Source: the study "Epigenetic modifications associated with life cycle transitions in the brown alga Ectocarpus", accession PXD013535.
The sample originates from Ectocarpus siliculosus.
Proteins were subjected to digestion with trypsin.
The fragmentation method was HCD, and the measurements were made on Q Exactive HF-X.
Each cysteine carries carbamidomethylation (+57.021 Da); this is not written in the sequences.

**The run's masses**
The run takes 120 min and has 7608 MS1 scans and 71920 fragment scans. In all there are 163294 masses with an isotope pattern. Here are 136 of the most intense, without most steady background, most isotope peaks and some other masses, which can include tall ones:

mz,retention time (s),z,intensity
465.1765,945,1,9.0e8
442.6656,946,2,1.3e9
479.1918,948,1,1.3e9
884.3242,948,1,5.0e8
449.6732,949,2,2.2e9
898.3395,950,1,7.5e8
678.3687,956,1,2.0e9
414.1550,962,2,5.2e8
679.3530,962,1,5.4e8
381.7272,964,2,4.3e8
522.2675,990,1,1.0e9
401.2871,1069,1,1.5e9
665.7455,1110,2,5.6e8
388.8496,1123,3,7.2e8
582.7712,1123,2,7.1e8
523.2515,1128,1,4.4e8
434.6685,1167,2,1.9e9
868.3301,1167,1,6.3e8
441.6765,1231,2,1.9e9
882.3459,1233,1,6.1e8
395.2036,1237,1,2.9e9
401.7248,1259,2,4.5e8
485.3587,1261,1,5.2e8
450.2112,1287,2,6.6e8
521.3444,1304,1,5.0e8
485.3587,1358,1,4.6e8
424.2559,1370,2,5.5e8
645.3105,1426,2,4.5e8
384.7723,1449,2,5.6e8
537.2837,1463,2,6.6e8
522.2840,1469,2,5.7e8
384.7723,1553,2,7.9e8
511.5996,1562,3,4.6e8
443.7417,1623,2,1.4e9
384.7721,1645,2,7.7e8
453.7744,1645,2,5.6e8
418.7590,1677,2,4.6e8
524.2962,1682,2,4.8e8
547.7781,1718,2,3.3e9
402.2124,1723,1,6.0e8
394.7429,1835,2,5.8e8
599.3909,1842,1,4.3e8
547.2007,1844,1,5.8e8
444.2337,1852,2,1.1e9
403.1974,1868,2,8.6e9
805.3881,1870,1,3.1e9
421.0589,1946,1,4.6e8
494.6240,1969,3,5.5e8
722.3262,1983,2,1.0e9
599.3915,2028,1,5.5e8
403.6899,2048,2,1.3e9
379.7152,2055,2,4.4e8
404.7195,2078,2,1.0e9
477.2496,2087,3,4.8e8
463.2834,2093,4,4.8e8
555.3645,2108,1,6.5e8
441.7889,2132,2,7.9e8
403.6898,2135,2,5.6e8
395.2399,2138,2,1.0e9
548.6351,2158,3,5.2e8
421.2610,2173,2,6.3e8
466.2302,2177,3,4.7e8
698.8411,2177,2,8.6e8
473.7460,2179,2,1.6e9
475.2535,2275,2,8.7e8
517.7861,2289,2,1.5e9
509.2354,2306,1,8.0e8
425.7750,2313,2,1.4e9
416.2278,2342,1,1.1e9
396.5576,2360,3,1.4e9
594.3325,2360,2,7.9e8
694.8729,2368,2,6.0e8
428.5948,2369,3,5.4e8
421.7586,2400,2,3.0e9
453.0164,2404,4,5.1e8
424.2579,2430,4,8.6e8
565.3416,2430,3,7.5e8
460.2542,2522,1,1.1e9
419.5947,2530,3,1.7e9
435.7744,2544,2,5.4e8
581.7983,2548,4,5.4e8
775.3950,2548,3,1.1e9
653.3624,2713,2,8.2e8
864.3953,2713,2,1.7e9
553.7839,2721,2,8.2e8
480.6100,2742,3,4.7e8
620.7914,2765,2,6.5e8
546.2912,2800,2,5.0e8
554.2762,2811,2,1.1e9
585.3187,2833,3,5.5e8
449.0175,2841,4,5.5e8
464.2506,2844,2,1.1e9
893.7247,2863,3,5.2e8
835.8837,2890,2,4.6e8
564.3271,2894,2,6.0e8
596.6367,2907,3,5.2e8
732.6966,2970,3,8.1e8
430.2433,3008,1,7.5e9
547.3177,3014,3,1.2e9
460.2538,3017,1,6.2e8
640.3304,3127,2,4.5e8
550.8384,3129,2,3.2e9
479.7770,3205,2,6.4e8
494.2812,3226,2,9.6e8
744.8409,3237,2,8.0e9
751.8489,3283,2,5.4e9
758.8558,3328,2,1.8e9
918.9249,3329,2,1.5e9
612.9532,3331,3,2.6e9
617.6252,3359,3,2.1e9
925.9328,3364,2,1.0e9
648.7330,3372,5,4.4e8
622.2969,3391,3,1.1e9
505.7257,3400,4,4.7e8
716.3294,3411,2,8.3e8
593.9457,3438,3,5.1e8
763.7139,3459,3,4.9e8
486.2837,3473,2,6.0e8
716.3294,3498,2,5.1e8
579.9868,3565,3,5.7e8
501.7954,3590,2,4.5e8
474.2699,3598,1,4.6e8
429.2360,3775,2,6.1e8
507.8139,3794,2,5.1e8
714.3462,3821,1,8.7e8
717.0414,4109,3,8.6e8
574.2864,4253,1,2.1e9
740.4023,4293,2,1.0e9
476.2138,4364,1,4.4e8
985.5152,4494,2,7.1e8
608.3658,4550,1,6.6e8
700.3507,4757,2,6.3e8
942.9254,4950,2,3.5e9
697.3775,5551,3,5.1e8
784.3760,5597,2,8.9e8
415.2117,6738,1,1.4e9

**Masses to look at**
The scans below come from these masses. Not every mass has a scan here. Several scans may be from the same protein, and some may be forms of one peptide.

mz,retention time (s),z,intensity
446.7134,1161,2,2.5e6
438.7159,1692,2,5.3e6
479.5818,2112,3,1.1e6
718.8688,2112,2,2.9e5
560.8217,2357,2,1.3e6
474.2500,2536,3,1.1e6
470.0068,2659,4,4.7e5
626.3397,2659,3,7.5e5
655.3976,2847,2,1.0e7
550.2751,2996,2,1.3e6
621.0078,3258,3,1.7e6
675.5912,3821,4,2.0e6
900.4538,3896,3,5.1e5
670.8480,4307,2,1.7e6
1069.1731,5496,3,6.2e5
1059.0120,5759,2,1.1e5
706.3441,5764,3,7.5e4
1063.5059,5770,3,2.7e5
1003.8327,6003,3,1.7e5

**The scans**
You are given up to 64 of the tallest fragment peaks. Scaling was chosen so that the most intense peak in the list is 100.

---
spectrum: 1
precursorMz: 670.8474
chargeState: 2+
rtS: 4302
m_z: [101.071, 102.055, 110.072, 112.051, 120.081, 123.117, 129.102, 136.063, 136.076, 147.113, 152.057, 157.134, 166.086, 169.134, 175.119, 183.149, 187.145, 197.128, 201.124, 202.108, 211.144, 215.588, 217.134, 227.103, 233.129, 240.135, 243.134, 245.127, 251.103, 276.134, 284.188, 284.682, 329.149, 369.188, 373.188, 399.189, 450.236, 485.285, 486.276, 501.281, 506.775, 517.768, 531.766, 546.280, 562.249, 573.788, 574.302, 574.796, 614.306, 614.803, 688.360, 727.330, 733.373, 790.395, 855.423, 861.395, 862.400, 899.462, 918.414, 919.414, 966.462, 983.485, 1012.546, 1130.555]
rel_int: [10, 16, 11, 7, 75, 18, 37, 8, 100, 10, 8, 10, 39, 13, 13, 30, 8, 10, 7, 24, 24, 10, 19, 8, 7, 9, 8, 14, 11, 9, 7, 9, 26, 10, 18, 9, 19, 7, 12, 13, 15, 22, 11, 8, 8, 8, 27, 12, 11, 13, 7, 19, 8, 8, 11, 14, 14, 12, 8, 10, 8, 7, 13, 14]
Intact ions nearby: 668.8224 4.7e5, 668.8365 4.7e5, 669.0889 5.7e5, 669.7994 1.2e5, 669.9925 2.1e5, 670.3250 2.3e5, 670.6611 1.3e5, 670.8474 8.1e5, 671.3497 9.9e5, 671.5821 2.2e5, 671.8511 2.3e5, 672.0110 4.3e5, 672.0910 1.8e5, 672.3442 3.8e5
Interpretation: LPFQKPVSDYF
Certainty: 0.99
Ion assignments:
101.071	imm. Q
120.081	imm. F
136.076	imm. Y
166.086	y(1)
169.134	internal-PV-CO
183.149	a(2)
197.128	internal-PV
211.144	b(2)
217.134	internal-PF-CO
245.127	internal-PF
276.134	internal-FQ
329.149	y(2)
373.188	internal-PFQ
399.189	internal-PVSD
486.276	b(4)
501.281	internal-PFQK
506.775	b(9)^2+
562.249	internal-PVSDY
614.306	y(10)^2+
614.803	y(10)^2+ 13C
727.330	y(6)
855.423	y(7)
966.462	y(8)-NH3
983.485	y(8)
1012.546	b(9)
1130.555	y(9)

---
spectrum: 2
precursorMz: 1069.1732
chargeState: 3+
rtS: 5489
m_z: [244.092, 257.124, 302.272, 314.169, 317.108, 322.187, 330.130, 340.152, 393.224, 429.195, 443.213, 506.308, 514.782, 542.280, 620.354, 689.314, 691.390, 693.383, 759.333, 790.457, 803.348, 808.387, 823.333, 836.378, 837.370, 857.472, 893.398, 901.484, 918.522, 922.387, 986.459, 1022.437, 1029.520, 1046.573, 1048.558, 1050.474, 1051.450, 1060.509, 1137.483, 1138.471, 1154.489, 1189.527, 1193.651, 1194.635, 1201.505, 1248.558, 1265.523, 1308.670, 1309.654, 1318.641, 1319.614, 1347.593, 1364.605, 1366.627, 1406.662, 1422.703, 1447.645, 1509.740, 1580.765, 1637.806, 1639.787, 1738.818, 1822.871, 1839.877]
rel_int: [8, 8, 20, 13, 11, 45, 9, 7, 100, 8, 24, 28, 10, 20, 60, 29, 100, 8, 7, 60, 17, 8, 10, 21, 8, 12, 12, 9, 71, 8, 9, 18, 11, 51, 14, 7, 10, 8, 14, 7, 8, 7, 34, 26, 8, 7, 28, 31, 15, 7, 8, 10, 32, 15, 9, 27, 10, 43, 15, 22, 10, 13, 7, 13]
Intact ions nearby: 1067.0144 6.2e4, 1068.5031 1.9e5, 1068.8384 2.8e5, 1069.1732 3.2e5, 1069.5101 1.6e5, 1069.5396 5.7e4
Interpretation: LAEEVM(ox)FGEDQVTTGASNDFQQVANIAFR via the M+2 peak
Certainty: 0.99
Ion assignments:
244.092	internal-DQ
257.124	internal-QQ
314.169	b(3)
317.108	internal-SND
322.187	y(2)
330.130	internal-AEE
393.224	y(3)
429.195	internal-AEEV
443.213	b(4)
506.308	y(4)
542.280	b(5)
620.354	y(5)
689.314	b(6)
691.390	y(6)
790.457	y(7)
808.387	a(7)
836.378	b(7)
893.398	b(8)
901.484	y(8)-NH3
918.522	y(8)
1022.437	b(9)
1046.573	y(9)
1137.483	b(10)
1193.651	y(10)
1265.523	b(11)
1308.670	y(11)
1347.593	b(12)-NH3
1364.605	b(12)
1422.703	y(12)
1447.645	b(13)-H2O
1509.740	y(13)
1580.765	y(14)
1637.806	y(15)
1738.818	y(16)
1822.871	y(17)-NH3
1839.877	y(17)

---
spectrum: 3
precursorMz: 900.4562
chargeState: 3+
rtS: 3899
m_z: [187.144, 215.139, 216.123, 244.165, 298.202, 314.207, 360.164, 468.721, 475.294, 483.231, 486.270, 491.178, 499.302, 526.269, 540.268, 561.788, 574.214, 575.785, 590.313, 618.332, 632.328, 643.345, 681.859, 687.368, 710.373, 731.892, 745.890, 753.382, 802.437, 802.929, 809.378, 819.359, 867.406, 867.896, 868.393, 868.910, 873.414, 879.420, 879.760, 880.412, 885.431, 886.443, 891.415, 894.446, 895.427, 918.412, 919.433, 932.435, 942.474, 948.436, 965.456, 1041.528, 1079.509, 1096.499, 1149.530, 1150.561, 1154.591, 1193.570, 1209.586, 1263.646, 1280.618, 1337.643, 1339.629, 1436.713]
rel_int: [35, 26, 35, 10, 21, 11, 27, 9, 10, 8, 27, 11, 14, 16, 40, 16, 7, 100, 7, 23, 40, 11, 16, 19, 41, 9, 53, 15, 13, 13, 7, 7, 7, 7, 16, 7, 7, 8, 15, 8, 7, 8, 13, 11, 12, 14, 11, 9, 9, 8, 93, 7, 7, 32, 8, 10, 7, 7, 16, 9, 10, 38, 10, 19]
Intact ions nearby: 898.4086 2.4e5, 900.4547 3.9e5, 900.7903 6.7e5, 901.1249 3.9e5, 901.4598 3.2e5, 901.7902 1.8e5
Interpretation: TIVAYHEAGHAIVGALMPDYDTVQK
Certainty: 0.99
Ion assignments:
187.144	a(2)
215.139	b(2)
314.207	b(3)
475.294	y(4)
483.231	y(8)^2+
491.178	internal-PDYD
540.268	b(10)^2+
575.785	b(11)^2+
590.313	y(5)
632.328	b(12)^2+
681.859	b(13)^2+
710.373	b(14)^2+
745.890	b(15)^2+
753.382	y(6)
802.437	b(16)^2+
868.393	y(7)
894.446	prec-H2O^3+
942.474	b(9)
948.436	y(8)-NH3
965.456	y(8)
1096.499	y(9)
1149.530	y(21)-NH3^2+
1150.561	b(11)
1193.570	y(22)^2+
1209.586	y(10)
1263.646	b(12)
1280.618	y(11)
1337.643	y(12)
1436.713	y(13)

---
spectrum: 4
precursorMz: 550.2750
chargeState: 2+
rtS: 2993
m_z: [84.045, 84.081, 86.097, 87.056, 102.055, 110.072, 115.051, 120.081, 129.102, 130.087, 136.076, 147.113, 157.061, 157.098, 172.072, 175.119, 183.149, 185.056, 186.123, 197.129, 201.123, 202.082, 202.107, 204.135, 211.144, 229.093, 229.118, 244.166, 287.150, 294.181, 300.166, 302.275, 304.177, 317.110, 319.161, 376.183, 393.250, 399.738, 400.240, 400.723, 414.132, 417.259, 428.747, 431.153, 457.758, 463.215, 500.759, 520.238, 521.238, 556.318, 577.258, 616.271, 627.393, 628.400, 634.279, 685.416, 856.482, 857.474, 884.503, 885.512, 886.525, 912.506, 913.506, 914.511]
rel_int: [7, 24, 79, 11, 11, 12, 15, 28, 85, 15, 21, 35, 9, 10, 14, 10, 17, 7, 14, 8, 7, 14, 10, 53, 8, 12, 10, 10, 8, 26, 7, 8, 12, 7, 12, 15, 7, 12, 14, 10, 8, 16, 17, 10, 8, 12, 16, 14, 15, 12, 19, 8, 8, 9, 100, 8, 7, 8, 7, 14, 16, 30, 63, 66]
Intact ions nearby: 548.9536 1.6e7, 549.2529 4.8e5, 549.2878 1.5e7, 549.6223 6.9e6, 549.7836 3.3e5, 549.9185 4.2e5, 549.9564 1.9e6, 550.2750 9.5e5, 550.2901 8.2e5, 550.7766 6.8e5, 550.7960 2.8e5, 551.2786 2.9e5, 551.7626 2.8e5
Interpretation: SNDNIYVFK
Certainty: 0.99
Ion assignments:
84.081	imm. K-NH3
86.097	imm. L/I
87.056	imm. N
120.081	imm. F
129.102	y(1)-H2O
130.087	y(1)-NH3
136.076	imm. Y
147.113	y(1)
185.056	b(2)-NH3
202.082	b(2)
294.181	y(2)
317.110	b(3)
393.250	y(3)
431.153	b(4)
556.318	y(4)
Likely also present: FRIPLGGGGGVGGGSGDGK, charge 3, m/z 548.95; its peaks: y(2) 204.135, b(2) 304.177, y(3) 319.161, y(4) 376.183, b(3) 417.259, y(5) 463.215, y(6) 520.238, y(7) 577.258, y(8) 634.279, b(10) 912.506

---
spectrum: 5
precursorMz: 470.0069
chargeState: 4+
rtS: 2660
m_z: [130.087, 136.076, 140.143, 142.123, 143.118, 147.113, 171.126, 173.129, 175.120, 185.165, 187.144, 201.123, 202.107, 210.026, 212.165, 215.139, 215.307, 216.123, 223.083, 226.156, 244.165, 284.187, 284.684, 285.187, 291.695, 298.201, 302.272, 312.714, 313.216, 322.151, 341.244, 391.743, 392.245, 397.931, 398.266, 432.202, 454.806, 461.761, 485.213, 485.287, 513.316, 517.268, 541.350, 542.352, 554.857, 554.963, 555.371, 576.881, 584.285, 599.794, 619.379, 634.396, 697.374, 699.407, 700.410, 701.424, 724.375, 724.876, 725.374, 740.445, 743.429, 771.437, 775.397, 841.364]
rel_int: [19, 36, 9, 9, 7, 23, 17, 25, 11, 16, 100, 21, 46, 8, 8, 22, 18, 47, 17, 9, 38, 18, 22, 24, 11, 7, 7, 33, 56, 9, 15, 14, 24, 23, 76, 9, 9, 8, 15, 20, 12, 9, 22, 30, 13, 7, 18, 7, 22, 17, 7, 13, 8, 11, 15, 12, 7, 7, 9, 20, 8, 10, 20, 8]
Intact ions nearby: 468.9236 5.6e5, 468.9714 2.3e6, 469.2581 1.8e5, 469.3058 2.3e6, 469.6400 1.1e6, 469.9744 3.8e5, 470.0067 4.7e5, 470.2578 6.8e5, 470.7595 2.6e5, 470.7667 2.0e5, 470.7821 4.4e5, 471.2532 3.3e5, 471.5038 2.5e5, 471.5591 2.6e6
Interpretation: TILTDNKELM(ox)DKLAQK
Certainty: 0.90
Ion assignments:
130.087	y(1)-NH3
147.113	y(1)
187.144	a(2)
215.139	b(2)
517.268	y(13)^3+
554.963	y(14)^3+
724.876	y(12)^2+
725.374	y(12)^2+ 13C
775.397	y(13)^2+

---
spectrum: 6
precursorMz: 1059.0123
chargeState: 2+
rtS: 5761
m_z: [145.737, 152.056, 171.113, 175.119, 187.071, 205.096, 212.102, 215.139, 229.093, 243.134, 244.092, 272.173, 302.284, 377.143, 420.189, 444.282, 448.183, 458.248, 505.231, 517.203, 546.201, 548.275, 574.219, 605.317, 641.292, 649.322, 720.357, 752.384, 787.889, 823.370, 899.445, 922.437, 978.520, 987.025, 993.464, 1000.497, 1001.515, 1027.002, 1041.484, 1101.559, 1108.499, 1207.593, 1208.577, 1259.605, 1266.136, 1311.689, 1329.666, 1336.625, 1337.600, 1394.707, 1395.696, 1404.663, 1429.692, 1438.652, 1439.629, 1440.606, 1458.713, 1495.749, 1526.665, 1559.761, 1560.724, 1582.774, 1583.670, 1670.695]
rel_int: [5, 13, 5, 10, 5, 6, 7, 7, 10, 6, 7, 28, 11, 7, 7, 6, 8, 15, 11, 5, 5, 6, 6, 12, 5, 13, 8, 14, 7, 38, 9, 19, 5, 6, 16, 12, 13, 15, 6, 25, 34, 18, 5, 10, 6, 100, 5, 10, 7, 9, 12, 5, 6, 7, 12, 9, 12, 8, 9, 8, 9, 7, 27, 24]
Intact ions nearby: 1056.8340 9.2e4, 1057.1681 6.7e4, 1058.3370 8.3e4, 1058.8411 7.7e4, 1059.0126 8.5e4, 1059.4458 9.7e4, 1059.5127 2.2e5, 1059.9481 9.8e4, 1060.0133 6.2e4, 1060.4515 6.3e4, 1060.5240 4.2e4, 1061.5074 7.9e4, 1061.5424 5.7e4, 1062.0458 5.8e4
Interpretation: LENNSTM(ox)PITTFFFWPR
Certainty: 0.99
Ion assignments:
175.119	y(1)
215.139	a(2)
243.134	b(2)
272.173	y(2)
458.248	y(3)
605.317	y(4)
641.292	b(6)-H2O
752.384	y(5)
899.445	y(6)
993.464	y(16)-H2O^2+
1000.497	y(7)
1027.002	prec-CH4SO^2+
1101.559	y(8)
1311.689	y(10)
1458.713	y(11)
1559.761	y(12)

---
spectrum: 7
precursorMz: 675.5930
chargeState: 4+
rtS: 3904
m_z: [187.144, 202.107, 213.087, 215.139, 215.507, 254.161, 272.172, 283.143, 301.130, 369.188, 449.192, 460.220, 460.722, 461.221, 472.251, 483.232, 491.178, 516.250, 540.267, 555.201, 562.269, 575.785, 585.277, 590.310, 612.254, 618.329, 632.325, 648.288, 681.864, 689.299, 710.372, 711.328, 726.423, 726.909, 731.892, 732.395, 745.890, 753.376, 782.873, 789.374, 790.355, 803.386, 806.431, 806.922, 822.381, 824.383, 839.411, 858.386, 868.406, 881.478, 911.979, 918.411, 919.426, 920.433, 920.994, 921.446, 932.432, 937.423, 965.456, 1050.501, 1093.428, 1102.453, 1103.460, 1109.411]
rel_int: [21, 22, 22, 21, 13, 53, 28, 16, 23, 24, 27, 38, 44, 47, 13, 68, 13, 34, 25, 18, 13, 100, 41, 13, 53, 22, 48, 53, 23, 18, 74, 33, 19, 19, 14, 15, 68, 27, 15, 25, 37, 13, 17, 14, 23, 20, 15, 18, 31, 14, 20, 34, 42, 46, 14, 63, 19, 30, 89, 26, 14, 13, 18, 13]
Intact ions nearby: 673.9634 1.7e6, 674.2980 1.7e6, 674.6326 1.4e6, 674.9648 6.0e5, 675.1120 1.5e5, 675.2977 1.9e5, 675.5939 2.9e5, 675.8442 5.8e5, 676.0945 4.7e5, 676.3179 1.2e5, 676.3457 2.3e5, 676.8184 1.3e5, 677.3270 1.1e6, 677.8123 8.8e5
Same neutral mass as scan 3, in a different charge state and at about the same time. Shared peaks include that scan's b(13)^2+, b(14)^2+, b(15)^2+, y(5), y(6), y(7), y(8) and y(8)^2+.
Interpretation: TIVAYHEAGHAIVGALMPDYDTVQK
Certainty: 0.90
Ion assignments:
187.144	a(2)
215.139	b(2)
483.232	y(8)^2+
491.178	internal-PDYD
540.267	b(10)^2+
575.785	b(11)^2+
590.310	y(5)
632.325	b(12)^2+
681.864	b(13)^2+
710.372	b(14)^2+
745.890	b(15)^2+
753.376	y(6)
868.406	y(7)
965.456	y(8)

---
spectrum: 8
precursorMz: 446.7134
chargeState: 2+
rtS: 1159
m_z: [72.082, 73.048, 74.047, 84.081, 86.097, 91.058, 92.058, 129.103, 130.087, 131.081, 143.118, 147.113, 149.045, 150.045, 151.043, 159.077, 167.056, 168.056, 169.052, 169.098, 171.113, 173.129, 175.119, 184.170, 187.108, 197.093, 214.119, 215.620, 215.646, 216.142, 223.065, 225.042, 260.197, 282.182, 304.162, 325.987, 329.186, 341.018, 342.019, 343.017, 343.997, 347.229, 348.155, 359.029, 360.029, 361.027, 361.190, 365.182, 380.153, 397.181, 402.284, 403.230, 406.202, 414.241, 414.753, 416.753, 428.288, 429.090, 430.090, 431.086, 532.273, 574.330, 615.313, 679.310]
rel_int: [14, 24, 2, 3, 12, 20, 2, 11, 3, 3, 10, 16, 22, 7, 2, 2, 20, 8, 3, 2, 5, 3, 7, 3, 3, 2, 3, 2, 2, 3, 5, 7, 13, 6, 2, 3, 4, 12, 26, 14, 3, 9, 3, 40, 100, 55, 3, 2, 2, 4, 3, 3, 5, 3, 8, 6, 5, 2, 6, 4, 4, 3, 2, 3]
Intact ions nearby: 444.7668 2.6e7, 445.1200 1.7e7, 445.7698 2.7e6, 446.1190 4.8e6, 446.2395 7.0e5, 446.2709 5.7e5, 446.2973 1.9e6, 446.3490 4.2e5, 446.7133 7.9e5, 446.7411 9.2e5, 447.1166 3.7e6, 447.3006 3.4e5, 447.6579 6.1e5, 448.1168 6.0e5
Interpretation: VNM(ox)EVER
Certainty: 0.90
Ion assignments:
72.082	imm. V
175.119	y(1)
197.093	b(2)-NH3
214.119	b(2)
304.162	y(2)
365.182	y(6)-CH4SO^2+
397.181	y(6)^2+
403.230	y(3)
532.273	y(4)
615.313	y(5)-CH4SO
679.310	y(5)

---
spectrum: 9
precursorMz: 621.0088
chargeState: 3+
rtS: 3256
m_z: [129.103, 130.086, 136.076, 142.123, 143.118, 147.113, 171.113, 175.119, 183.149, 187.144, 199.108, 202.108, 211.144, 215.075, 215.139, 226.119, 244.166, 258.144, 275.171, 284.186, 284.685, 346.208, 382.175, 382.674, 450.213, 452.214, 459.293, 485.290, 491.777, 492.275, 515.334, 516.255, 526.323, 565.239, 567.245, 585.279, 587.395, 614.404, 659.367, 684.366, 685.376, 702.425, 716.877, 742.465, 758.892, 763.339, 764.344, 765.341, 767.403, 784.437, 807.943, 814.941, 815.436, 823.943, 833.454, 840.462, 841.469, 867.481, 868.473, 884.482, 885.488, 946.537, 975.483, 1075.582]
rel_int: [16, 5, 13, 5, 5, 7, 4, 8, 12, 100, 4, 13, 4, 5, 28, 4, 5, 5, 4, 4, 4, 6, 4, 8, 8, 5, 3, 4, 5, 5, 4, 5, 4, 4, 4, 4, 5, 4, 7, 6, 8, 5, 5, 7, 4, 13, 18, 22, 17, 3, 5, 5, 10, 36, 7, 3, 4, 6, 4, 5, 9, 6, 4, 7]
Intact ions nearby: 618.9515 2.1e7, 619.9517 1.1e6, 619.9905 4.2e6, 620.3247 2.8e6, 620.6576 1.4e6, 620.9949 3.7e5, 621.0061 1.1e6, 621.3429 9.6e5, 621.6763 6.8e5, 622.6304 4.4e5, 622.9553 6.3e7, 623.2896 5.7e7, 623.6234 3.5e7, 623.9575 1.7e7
Against scan 5, the neutral mass is about 15.99 Da lighter. Shared peaks include that scan's b(2) and y(1). Moved by the same mass, divided by the ion's charge: that scan's y(12)^2+ to 716.877, y(13)^2+ to 767.403.
Interpretation: TILTDNKELMDKLAQK
Certainty: 0.99
Ion assignments:
129.103	y(1)-H2O
130.086	y(1)-NH3
147.113	y(1)
187.144	a(2)
215.139	b(2)
258.144	y(2)-NH3
275.171	y(2)
346.208	y(3)
459.293	y(4)
659.367	y(11)^2+
716.877	y(12)^2+
758.892	y(13)-NH3^2+
767.403	y(13)^2+
814.941	y(14)-H2O^2+
823.943	y(14)^2+
833.454	y(7)
946.537	y(8)
1075.582	y(9)

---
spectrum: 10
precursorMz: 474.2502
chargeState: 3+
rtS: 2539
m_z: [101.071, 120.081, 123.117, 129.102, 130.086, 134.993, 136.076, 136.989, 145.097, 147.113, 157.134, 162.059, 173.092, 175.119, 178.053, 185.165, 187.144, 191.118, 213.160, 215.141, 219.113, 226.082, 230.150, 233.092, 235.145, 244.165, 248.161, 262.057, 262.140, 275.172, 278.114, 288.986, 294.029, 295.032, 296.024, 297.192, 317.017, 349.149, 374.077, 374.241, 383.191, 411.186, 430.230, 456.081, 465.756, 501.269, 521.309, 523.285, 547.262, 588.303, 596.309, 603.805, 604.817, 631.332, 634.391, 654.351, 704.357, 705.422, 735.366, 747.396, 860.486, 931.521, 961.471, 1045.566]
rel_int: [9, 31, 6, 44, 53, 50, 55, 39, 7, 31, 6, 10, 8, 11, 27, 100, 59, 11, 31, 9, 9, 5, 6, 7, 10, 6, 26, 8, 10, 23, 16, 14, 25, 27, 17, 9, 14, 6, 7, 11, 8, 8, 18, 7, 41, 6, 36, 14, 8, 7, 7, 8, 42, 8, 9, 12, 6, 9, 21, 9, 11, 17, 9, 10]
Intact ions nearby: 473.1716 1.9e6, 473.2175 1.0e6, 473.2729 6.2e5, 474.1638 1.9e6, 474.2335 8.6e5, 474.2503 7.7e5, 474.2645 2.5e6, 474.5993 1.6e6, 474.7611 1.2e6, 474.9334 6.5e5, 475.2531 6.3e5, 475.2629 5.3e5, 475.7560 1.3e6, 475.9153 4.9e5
Compared with scan 9, the neutral mass is about 440.28 Da lighter. The peaks in common include scan 9's b(2) and y(1). Moved by the same mass, divided by the ion's charge: that scan's y(13)^2+ to 547.262 (y(9)^2+ here), y(14)^2+ to 603.805 (y(10)^2+ here).
Interpretation: TILTDNKELMDK
Certainty: 0.90
Ion assignments:
129.102	y(1)-H2O
130.086	y(1)-NH3
147.113	y(1)
187.144	a(2)
215.141	b(2)
262.140	y(2)
547.262	y(9)^2+
603.805	y(10)^2+

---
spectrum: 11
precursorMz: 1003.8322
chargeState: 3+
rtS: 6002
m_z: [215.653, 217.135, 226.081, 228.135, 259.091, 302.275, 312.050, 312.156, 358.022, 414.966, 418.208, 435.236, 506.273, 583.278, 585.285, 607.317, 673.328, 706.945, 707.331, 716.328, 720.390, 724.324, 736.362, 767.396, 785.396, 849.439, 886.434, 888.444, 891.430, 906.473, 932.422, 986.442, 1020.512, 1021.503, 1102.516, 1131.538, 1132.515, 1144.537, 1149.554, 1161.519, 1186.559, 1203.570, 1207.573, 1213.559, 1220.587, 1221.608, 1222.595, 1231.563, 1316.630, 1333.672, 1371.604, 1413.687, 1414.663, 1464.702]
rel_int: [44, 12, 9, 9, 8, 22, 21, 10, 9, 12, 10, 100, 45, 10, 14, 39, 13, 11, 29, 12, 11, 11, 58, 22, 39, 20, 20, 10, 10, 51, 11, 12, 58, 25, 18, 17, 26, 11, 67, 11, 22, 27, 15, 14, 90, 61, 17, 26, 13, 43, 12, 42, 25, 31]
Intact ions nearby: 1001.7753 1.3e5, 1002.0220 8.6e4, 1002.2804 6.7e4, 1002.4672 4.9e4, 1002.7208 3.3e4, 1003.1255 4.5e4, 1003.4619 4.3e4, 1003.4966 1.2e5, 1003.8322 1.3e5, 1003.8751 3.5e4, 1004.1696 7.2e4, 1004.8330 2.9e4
Interpretation: LLDQDTVTSEELSLMIAENGIETAPYR via the M+1 peak
Certainty: 0.99
Ion assignments:
259.091	internal-EE
418.208	y(3)-NH3
435.236	y(3)
506.273	y(4)
585.285	b(5)
607.317	y(5)
736.362	y(6)
767.396	b(7)-H2O
785.396	b(7)
849.439	y(7)
888.444	y(8)-H2O
906.473	y(8)
1020.512	y(9)
1102.516	b(10)
1131.538	y(10)-H2O
1132.515	y(10)-NH3
1149.554	y(10)
1203.570	y(11)-NH3
1213.559	b(11)-H2O
1220.587	y(11)
1231.563	b(11)
1316.630	y(12)-NH3
1333.672	y(12)
1413.687	b(13)-H2O
1414.663	b(13)-NH3
1464.702	y(13)

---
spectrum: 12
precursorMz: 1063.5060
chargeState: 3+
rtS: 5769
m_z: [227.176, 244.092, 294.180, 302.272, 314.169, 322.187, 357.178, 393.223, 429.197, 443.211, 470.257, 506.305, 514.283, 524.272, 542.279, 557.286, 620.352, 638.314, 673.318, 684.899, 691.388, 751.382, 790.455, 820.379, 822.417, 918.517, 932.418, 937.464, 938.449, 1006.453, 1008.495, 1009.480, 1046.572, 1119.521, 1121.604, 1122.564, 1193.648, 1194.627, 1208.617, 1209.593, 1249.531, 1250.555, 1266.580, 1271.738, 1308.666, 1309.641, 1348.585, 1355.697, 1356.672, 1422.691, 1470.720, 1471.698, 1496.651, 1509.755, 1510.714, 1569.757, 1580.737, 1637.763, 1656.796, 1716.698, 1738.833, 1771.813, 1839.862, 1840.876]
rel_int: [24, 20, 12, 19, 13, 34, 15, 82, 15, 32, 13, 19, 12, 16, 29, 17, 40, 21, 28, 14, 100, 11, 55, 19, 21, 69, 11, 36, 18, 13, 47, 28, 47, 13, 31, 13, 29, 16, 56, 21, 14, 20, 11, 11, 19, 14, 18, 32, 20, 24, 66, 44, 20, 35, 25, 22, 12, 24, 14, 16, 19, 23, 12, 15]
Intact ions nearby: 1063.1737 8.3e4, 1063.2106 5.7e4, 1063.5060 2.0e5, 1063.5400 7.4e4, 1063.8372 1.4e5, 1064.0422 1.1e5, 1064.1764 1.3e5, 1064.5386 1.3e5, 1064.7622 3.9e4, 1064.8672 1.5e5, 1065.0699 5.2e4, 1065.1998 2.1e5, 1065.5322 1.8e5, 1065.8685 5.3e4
Interpretation: LAEEVMFGEDQVTTGASNDFQQVANIAFR via the M+1 peak
Certainty: 0.99
Ion assignments:
244.092	internal-DQ
314.169	b(3)
322.187	y(2)
393.223	y(3)
429.197	internal-AEEV
443.211	b(4)
506.305	y(4)
514.283	a(5)
524.272	b(5)-H2O
542.279	b(5)
620.352	y(5)
673.318	b(6)
691.388	y(6)
790.455	y(7)
820.379	b(7)
918.517	y(8)
1006.453	b(9)
1046.572	y(9)
1193.648	y(10)
1249.531	b(11)
1308.666	y(11)
1348.585	b(12)
1422.691	y(12)
1509.755	y(13)
1738.833	y(16)
1839.862	y(17)
1840.876	y(17) 13C

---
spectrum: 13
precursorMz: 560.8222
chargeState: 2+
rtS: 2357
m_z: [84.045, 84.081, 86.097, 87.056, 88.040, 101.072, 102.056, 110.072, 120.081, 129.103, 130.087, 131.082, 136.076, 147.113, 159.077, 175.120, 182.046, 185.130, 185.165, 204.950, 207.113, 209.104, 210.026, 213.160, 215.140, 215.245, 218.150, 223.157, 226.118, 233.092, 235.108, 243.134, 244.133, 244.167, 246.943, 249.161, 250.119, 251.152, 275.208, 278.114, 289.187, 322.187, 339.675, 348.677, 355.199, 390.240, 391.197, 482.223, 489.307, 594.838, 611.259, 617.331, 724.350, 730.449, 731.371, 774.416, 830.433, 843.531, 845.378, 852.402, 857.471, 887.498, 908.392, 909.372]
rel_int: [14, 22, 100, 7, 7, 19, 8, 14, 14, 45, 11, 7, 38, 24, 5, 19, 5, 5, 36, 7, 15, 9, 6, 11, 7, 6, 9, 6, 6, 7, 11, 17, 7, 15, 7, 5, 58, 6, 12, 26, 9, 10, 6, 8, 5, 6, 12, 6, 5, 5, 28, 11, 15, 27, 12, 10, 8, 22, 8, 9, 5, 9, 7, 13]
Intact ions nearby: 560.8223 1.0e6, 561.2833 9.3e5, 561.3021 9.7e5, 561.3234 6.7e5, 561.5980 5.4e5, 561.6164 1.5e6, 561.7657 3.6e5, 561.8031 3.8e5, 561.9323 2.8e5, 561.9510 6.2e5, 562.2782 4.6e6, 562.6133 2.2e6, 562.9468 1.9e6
Interpretation: NYLGLAVDKK
Certainty: 0.99
Ion assignments:
84.081	imm. K-NH3
86.097	imm. L/I
87.056	a(1)
88.040	imm. D
129.103	y(1)-H2O
130.087	y(1)-NH3
136.076	imm. Y
147.113	y(1)
250.119	a(2)
275.208	y(2)
278.114	b(2)
390.240	y(3)
391.197	b(3)
489.307	y(4)
730.449	y(7)
843.531	y(8)
Likely also present: AHICEIQVNGGDVAAK, charge 3, m/z 561.28; its peaks: b(2) 209.104, y(2) 218.150, y(3) 289.187, b(3) 322.187, b(5) 611.259, y(7) 617.331, b(6) 724.350, y(8) 731.371, y(9) 830.433, b(7) 852.402

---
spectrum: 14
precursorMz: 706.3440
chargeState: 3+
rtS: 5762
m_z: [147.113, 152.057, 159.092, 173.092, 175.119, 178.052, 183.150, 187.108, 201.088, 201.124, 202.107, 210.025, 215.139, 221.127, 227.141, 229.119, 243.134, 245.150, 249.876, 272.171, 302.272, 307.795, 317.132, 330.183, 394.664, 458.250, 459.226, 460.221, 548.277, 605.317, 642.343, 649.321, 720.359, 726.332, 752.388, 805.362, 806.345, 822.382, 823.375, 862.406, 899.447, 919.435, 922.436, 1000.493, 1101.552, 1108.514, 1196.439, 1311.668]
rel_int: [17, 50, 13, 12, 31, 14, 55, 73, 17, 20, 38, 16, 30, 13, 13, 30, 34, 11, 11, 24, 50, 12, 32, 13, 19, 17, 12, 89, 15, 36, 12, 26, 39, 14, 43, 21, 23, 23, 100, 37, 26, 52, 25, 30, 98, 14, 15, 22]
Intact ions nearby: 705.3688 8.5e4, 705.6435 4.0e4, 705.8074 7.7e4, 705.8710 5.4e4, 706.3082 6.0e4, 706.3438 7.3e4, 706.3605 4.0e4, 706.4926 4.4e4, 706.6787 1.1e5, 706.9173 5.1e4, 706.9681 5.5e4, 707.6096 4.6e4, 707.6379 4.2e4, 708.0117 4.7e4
Same neutral mass as scan 6, at another charge and at about the same time. Shared peaks include that scan's y(2), y(3), y(4), y(5), y(6), y(7), y(8) and y(10).
Interpretation: LENNSTM(ox)PITTFFFWPR
Certainty: 0.99
Ion assignments:
159.092	imm. W
175.119	y(1)
215.139	a(2)
243.134	b(2)
272.171	y(2)
458.250	y(3)
459.226	internal-TM(ox)PI
605.317	y(4)
752.388	y(5)
806.345	b(7)
899.447	y(6)
1000.493	y(7)
1101.552	y(8)
1311.668	y(10)

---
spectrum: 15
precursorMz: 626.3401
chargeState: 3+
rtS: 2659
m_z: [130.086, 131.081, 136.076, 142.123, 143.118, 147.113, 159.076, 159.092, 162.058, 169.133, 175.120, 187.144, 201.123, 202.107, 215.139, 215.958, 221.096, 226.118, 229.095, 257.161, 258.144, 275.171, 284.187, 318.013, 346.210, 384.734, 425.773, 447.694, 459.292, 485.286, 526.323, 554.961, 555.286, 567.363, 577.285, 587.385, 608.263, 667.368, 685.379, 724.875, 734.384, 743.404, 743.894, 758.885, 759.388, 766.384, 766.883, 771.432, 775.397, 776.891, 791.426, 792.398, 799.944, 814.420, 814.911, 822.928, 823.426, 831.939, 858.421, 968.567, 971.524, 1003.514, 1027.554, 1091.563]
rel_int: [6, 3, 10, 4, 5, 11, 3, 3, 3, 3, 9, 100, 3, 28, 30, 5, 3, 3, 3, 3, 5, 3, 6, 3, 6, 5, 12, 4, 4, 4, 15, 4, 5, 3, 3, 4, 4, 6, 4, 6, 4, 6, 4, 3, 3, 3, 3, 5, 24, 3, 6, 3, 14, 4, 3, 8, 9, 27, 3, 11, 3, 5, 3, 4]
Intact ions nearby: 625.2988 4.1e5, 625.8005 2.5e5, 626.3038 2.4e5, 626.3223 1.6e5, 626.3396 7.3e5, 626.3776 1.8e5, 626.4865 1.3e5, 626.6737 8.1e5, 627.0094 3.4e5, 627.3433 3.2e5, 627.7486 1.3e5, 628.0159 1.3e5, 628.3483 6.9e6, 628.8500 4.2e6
The same neutral mass as scan 5, at another charge and at about the same time. Recurring here: that scan's b(2), y(1), y(12)^2+, y(13)^2+ and y(14)^3+.
Interpretation: TILTDNKELM(ox)DKLAQK
Certainty: 0.99
Ion assignments:
130.086	y(1)-NH3
147.113	y(1)
187.144	a(2)
215.139	b(2)
257.161	y(2)-H2O
258.144	y(2)-NH3
275.171	y(2)
346.210	y(3)
459.292	y(4)
554.961	y(14)^3+
587.385	y(5)
724.875	y(12)^2+
743.404	y(13)-CH4SO^2+
766.883	y(13)-NH3^2+
775.397	y(13)^2+
799.944	y(14)-CH4SO^2+
822.928	y(14)-H2O^2+
823.426	y(14)-NH3^2+
831.939	y(14)^2+

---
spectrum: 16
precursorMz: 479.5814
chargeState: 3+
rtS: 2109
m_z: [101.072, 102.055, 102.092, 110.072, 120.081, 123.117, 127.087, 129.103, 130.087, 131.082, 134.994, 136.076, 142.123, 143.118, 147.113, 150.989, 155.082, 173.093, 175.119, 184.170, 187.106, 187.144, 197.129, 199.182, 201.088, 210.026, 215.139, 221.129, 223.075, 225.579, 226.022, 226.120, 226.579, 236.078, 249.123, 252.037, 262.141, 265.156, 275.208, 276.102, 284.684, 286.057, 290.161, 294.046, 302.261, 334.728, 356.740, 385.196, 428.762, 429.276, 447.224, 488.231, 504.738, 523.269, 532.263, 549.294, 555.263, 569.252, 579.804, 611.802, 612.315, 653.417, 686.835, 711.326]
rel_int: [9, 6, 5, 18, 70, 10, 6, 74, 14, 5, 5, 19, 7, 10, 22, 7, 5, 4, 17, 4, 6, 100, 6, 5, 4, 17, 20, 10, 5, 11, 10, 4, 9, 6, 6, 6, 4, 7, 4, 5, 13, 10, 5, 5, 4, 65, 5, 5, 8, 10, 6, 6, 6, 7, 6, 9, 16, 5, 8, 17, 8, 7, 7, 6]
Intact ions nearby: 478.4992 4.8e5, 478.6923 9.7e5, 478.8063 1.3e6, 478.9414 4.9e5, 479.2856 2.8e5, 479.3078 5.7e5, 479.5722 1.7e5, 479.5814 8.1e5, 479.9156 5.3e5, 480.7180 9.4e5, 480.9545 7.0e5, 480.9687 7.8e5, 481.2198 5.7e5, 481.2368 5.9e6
Against scan 10, this peptide measures about 15.99 Da heavier. Shared peaks include that scan's b(2), y(1) and y(2). Shifted by that mass, divided by the ion's charge: scan 10's y(9)^2+ to 555.263, y(10)^2+ to 611.802.
Interpretation: TILTDNKELM(ox)DK
Certainty: 0.99
Ion assignments:
102.055	imm. E
129.103	y(1)-H2O
130.087	y(1)-NH3
147.113	y(1)
187.144	a(2)
197.129	b(2)-H2O
215.139	b(2)
262.141	y(2)
429.276	b(4)
447.224	y(7)^2+
504.738	y(8)^2+
555.263	y(9)^2+
579.804	y(10)-CH4SO^2+
611.802	y(10)^2+

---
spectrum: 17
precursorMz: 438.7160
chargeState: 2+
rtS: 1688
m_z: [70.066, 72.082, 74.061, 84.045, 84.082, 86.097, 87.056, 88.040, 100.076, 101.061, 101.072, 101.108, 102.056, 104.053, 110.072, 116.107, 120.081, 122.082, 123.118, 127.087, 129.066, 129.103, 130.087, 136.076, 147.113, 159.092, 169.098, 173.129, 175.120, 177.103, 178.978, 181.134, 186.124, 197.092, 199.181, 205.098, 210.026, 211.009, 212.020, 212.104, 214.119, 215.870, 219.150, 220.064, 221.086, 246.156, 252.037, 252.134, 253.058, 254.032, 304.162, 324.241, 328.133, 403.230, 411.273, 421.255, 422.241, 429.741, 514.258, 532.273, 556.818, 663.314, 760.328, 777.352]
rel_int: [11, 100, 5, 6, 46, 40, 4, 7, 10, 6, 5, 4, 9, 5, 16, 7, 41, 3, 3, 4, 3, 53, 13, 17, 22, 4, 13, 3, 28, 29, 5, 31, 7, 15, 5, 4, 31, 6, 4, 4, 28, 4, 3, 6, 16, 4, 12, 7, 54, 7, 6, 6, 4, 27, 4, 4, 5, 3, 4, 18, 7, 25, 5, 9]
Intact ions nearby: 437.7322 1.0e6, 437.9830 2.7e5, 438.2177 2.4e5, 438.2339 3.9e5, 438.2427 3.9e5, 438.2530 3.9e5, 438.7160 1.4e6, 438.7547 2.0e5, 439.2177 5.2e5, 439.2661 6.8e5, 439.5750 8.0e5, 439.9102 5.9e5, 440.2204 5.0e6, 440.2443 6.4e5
Compared with scan 8, this peptide measures about 15.99 Da lighter. The peaks in common include that scan's b(2), y(1), y(2), y(3) and y(4). Moved by the same mass: scan 8's y(5) to 663.314.
Interpretation: VNMEVER
Certainty: 0.99
Ion assignments:
72.082	imm. V
84.045	imm. E-H2O
87.056	imm. N
102.056	imm. E
104.053	imm. M
175.120	y(1)
186.124	a(2)
197.092	b(2)-NH3
214.119	b(2)
304.162	y(2)
328.133	b(3)-NH3
403.230	y(3)
514.258	y(4)-H2O
532.273	y(4)
663.314	y(5)
760.328	y(6)-NH3
777.352	y(6)

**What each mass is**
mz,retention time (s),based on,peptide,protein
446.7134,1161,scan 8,VNM(ox)EVER,FTSH
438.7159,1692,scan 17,VNMEVER,FTSH
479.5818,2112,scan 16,TILTDNKELM(ox)DK,FTSH
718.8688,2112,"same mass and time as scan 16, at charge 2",TILTDNKELM(ox)DK,FTSH
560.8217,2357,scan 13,NYLGLAVDKK,ycf65
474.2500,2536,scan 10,TILTDNKELMDK,FTSH
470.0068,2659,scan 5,TILTDNKELM(ox)DKLAQK,FTSH
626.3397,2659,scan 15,TILTDNKELM(ox)DKLAQK,FTSH
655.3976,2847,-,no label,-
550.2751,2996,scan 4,SNDNIYVFK,ycf65
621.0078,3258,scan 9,TILTDNKELMDKLAQK,FTSH
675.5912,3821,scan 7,TIVAYHEAGHAIVGALMPDYDTVQK,FTSH
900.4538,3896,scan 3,TIVAYHEAGHAIVGALMPDYDTVQK,FTSH
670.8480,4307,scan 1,LPFQKPVSDYF,FTSH
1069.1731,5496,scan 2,LAEEVM(ox)FGEDQVTTGASNDFQQVANIAFR via the M+2 peak,FTSH
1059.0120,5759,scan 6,LENNSTM(ox)PITTFFFWPR,ycf65
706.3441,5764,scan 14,LENNSTM(ox)PITTFFFWPR,ycf65
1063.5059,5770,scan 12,LAEEVMFGEDQVTTGASNDFQQVANIAFR via the M+1 peak,FTSH
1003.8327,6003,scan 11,LLDQDTVTSEELSLMIAENGIETAPYR via the M+1 peak,FTSH

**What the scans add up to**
- Scans 1, 2, 3, 5, 7, 8, 9, 10, 11, 12, 15, 16 and 17: 7 peptides of FtsH protease (FTSH, D8LBE1). These scans cover residues 525-549, 594-622, 658-664, 675-717 and 728-738 of its 738 residues.
- Scans 4, 6, 13 and 14: 3 peptides of 30S ribosomal protein 3, chloroplastic (ycf65, D1J701). These scans cover residues 2-10 and 16-42 of its 106 residues.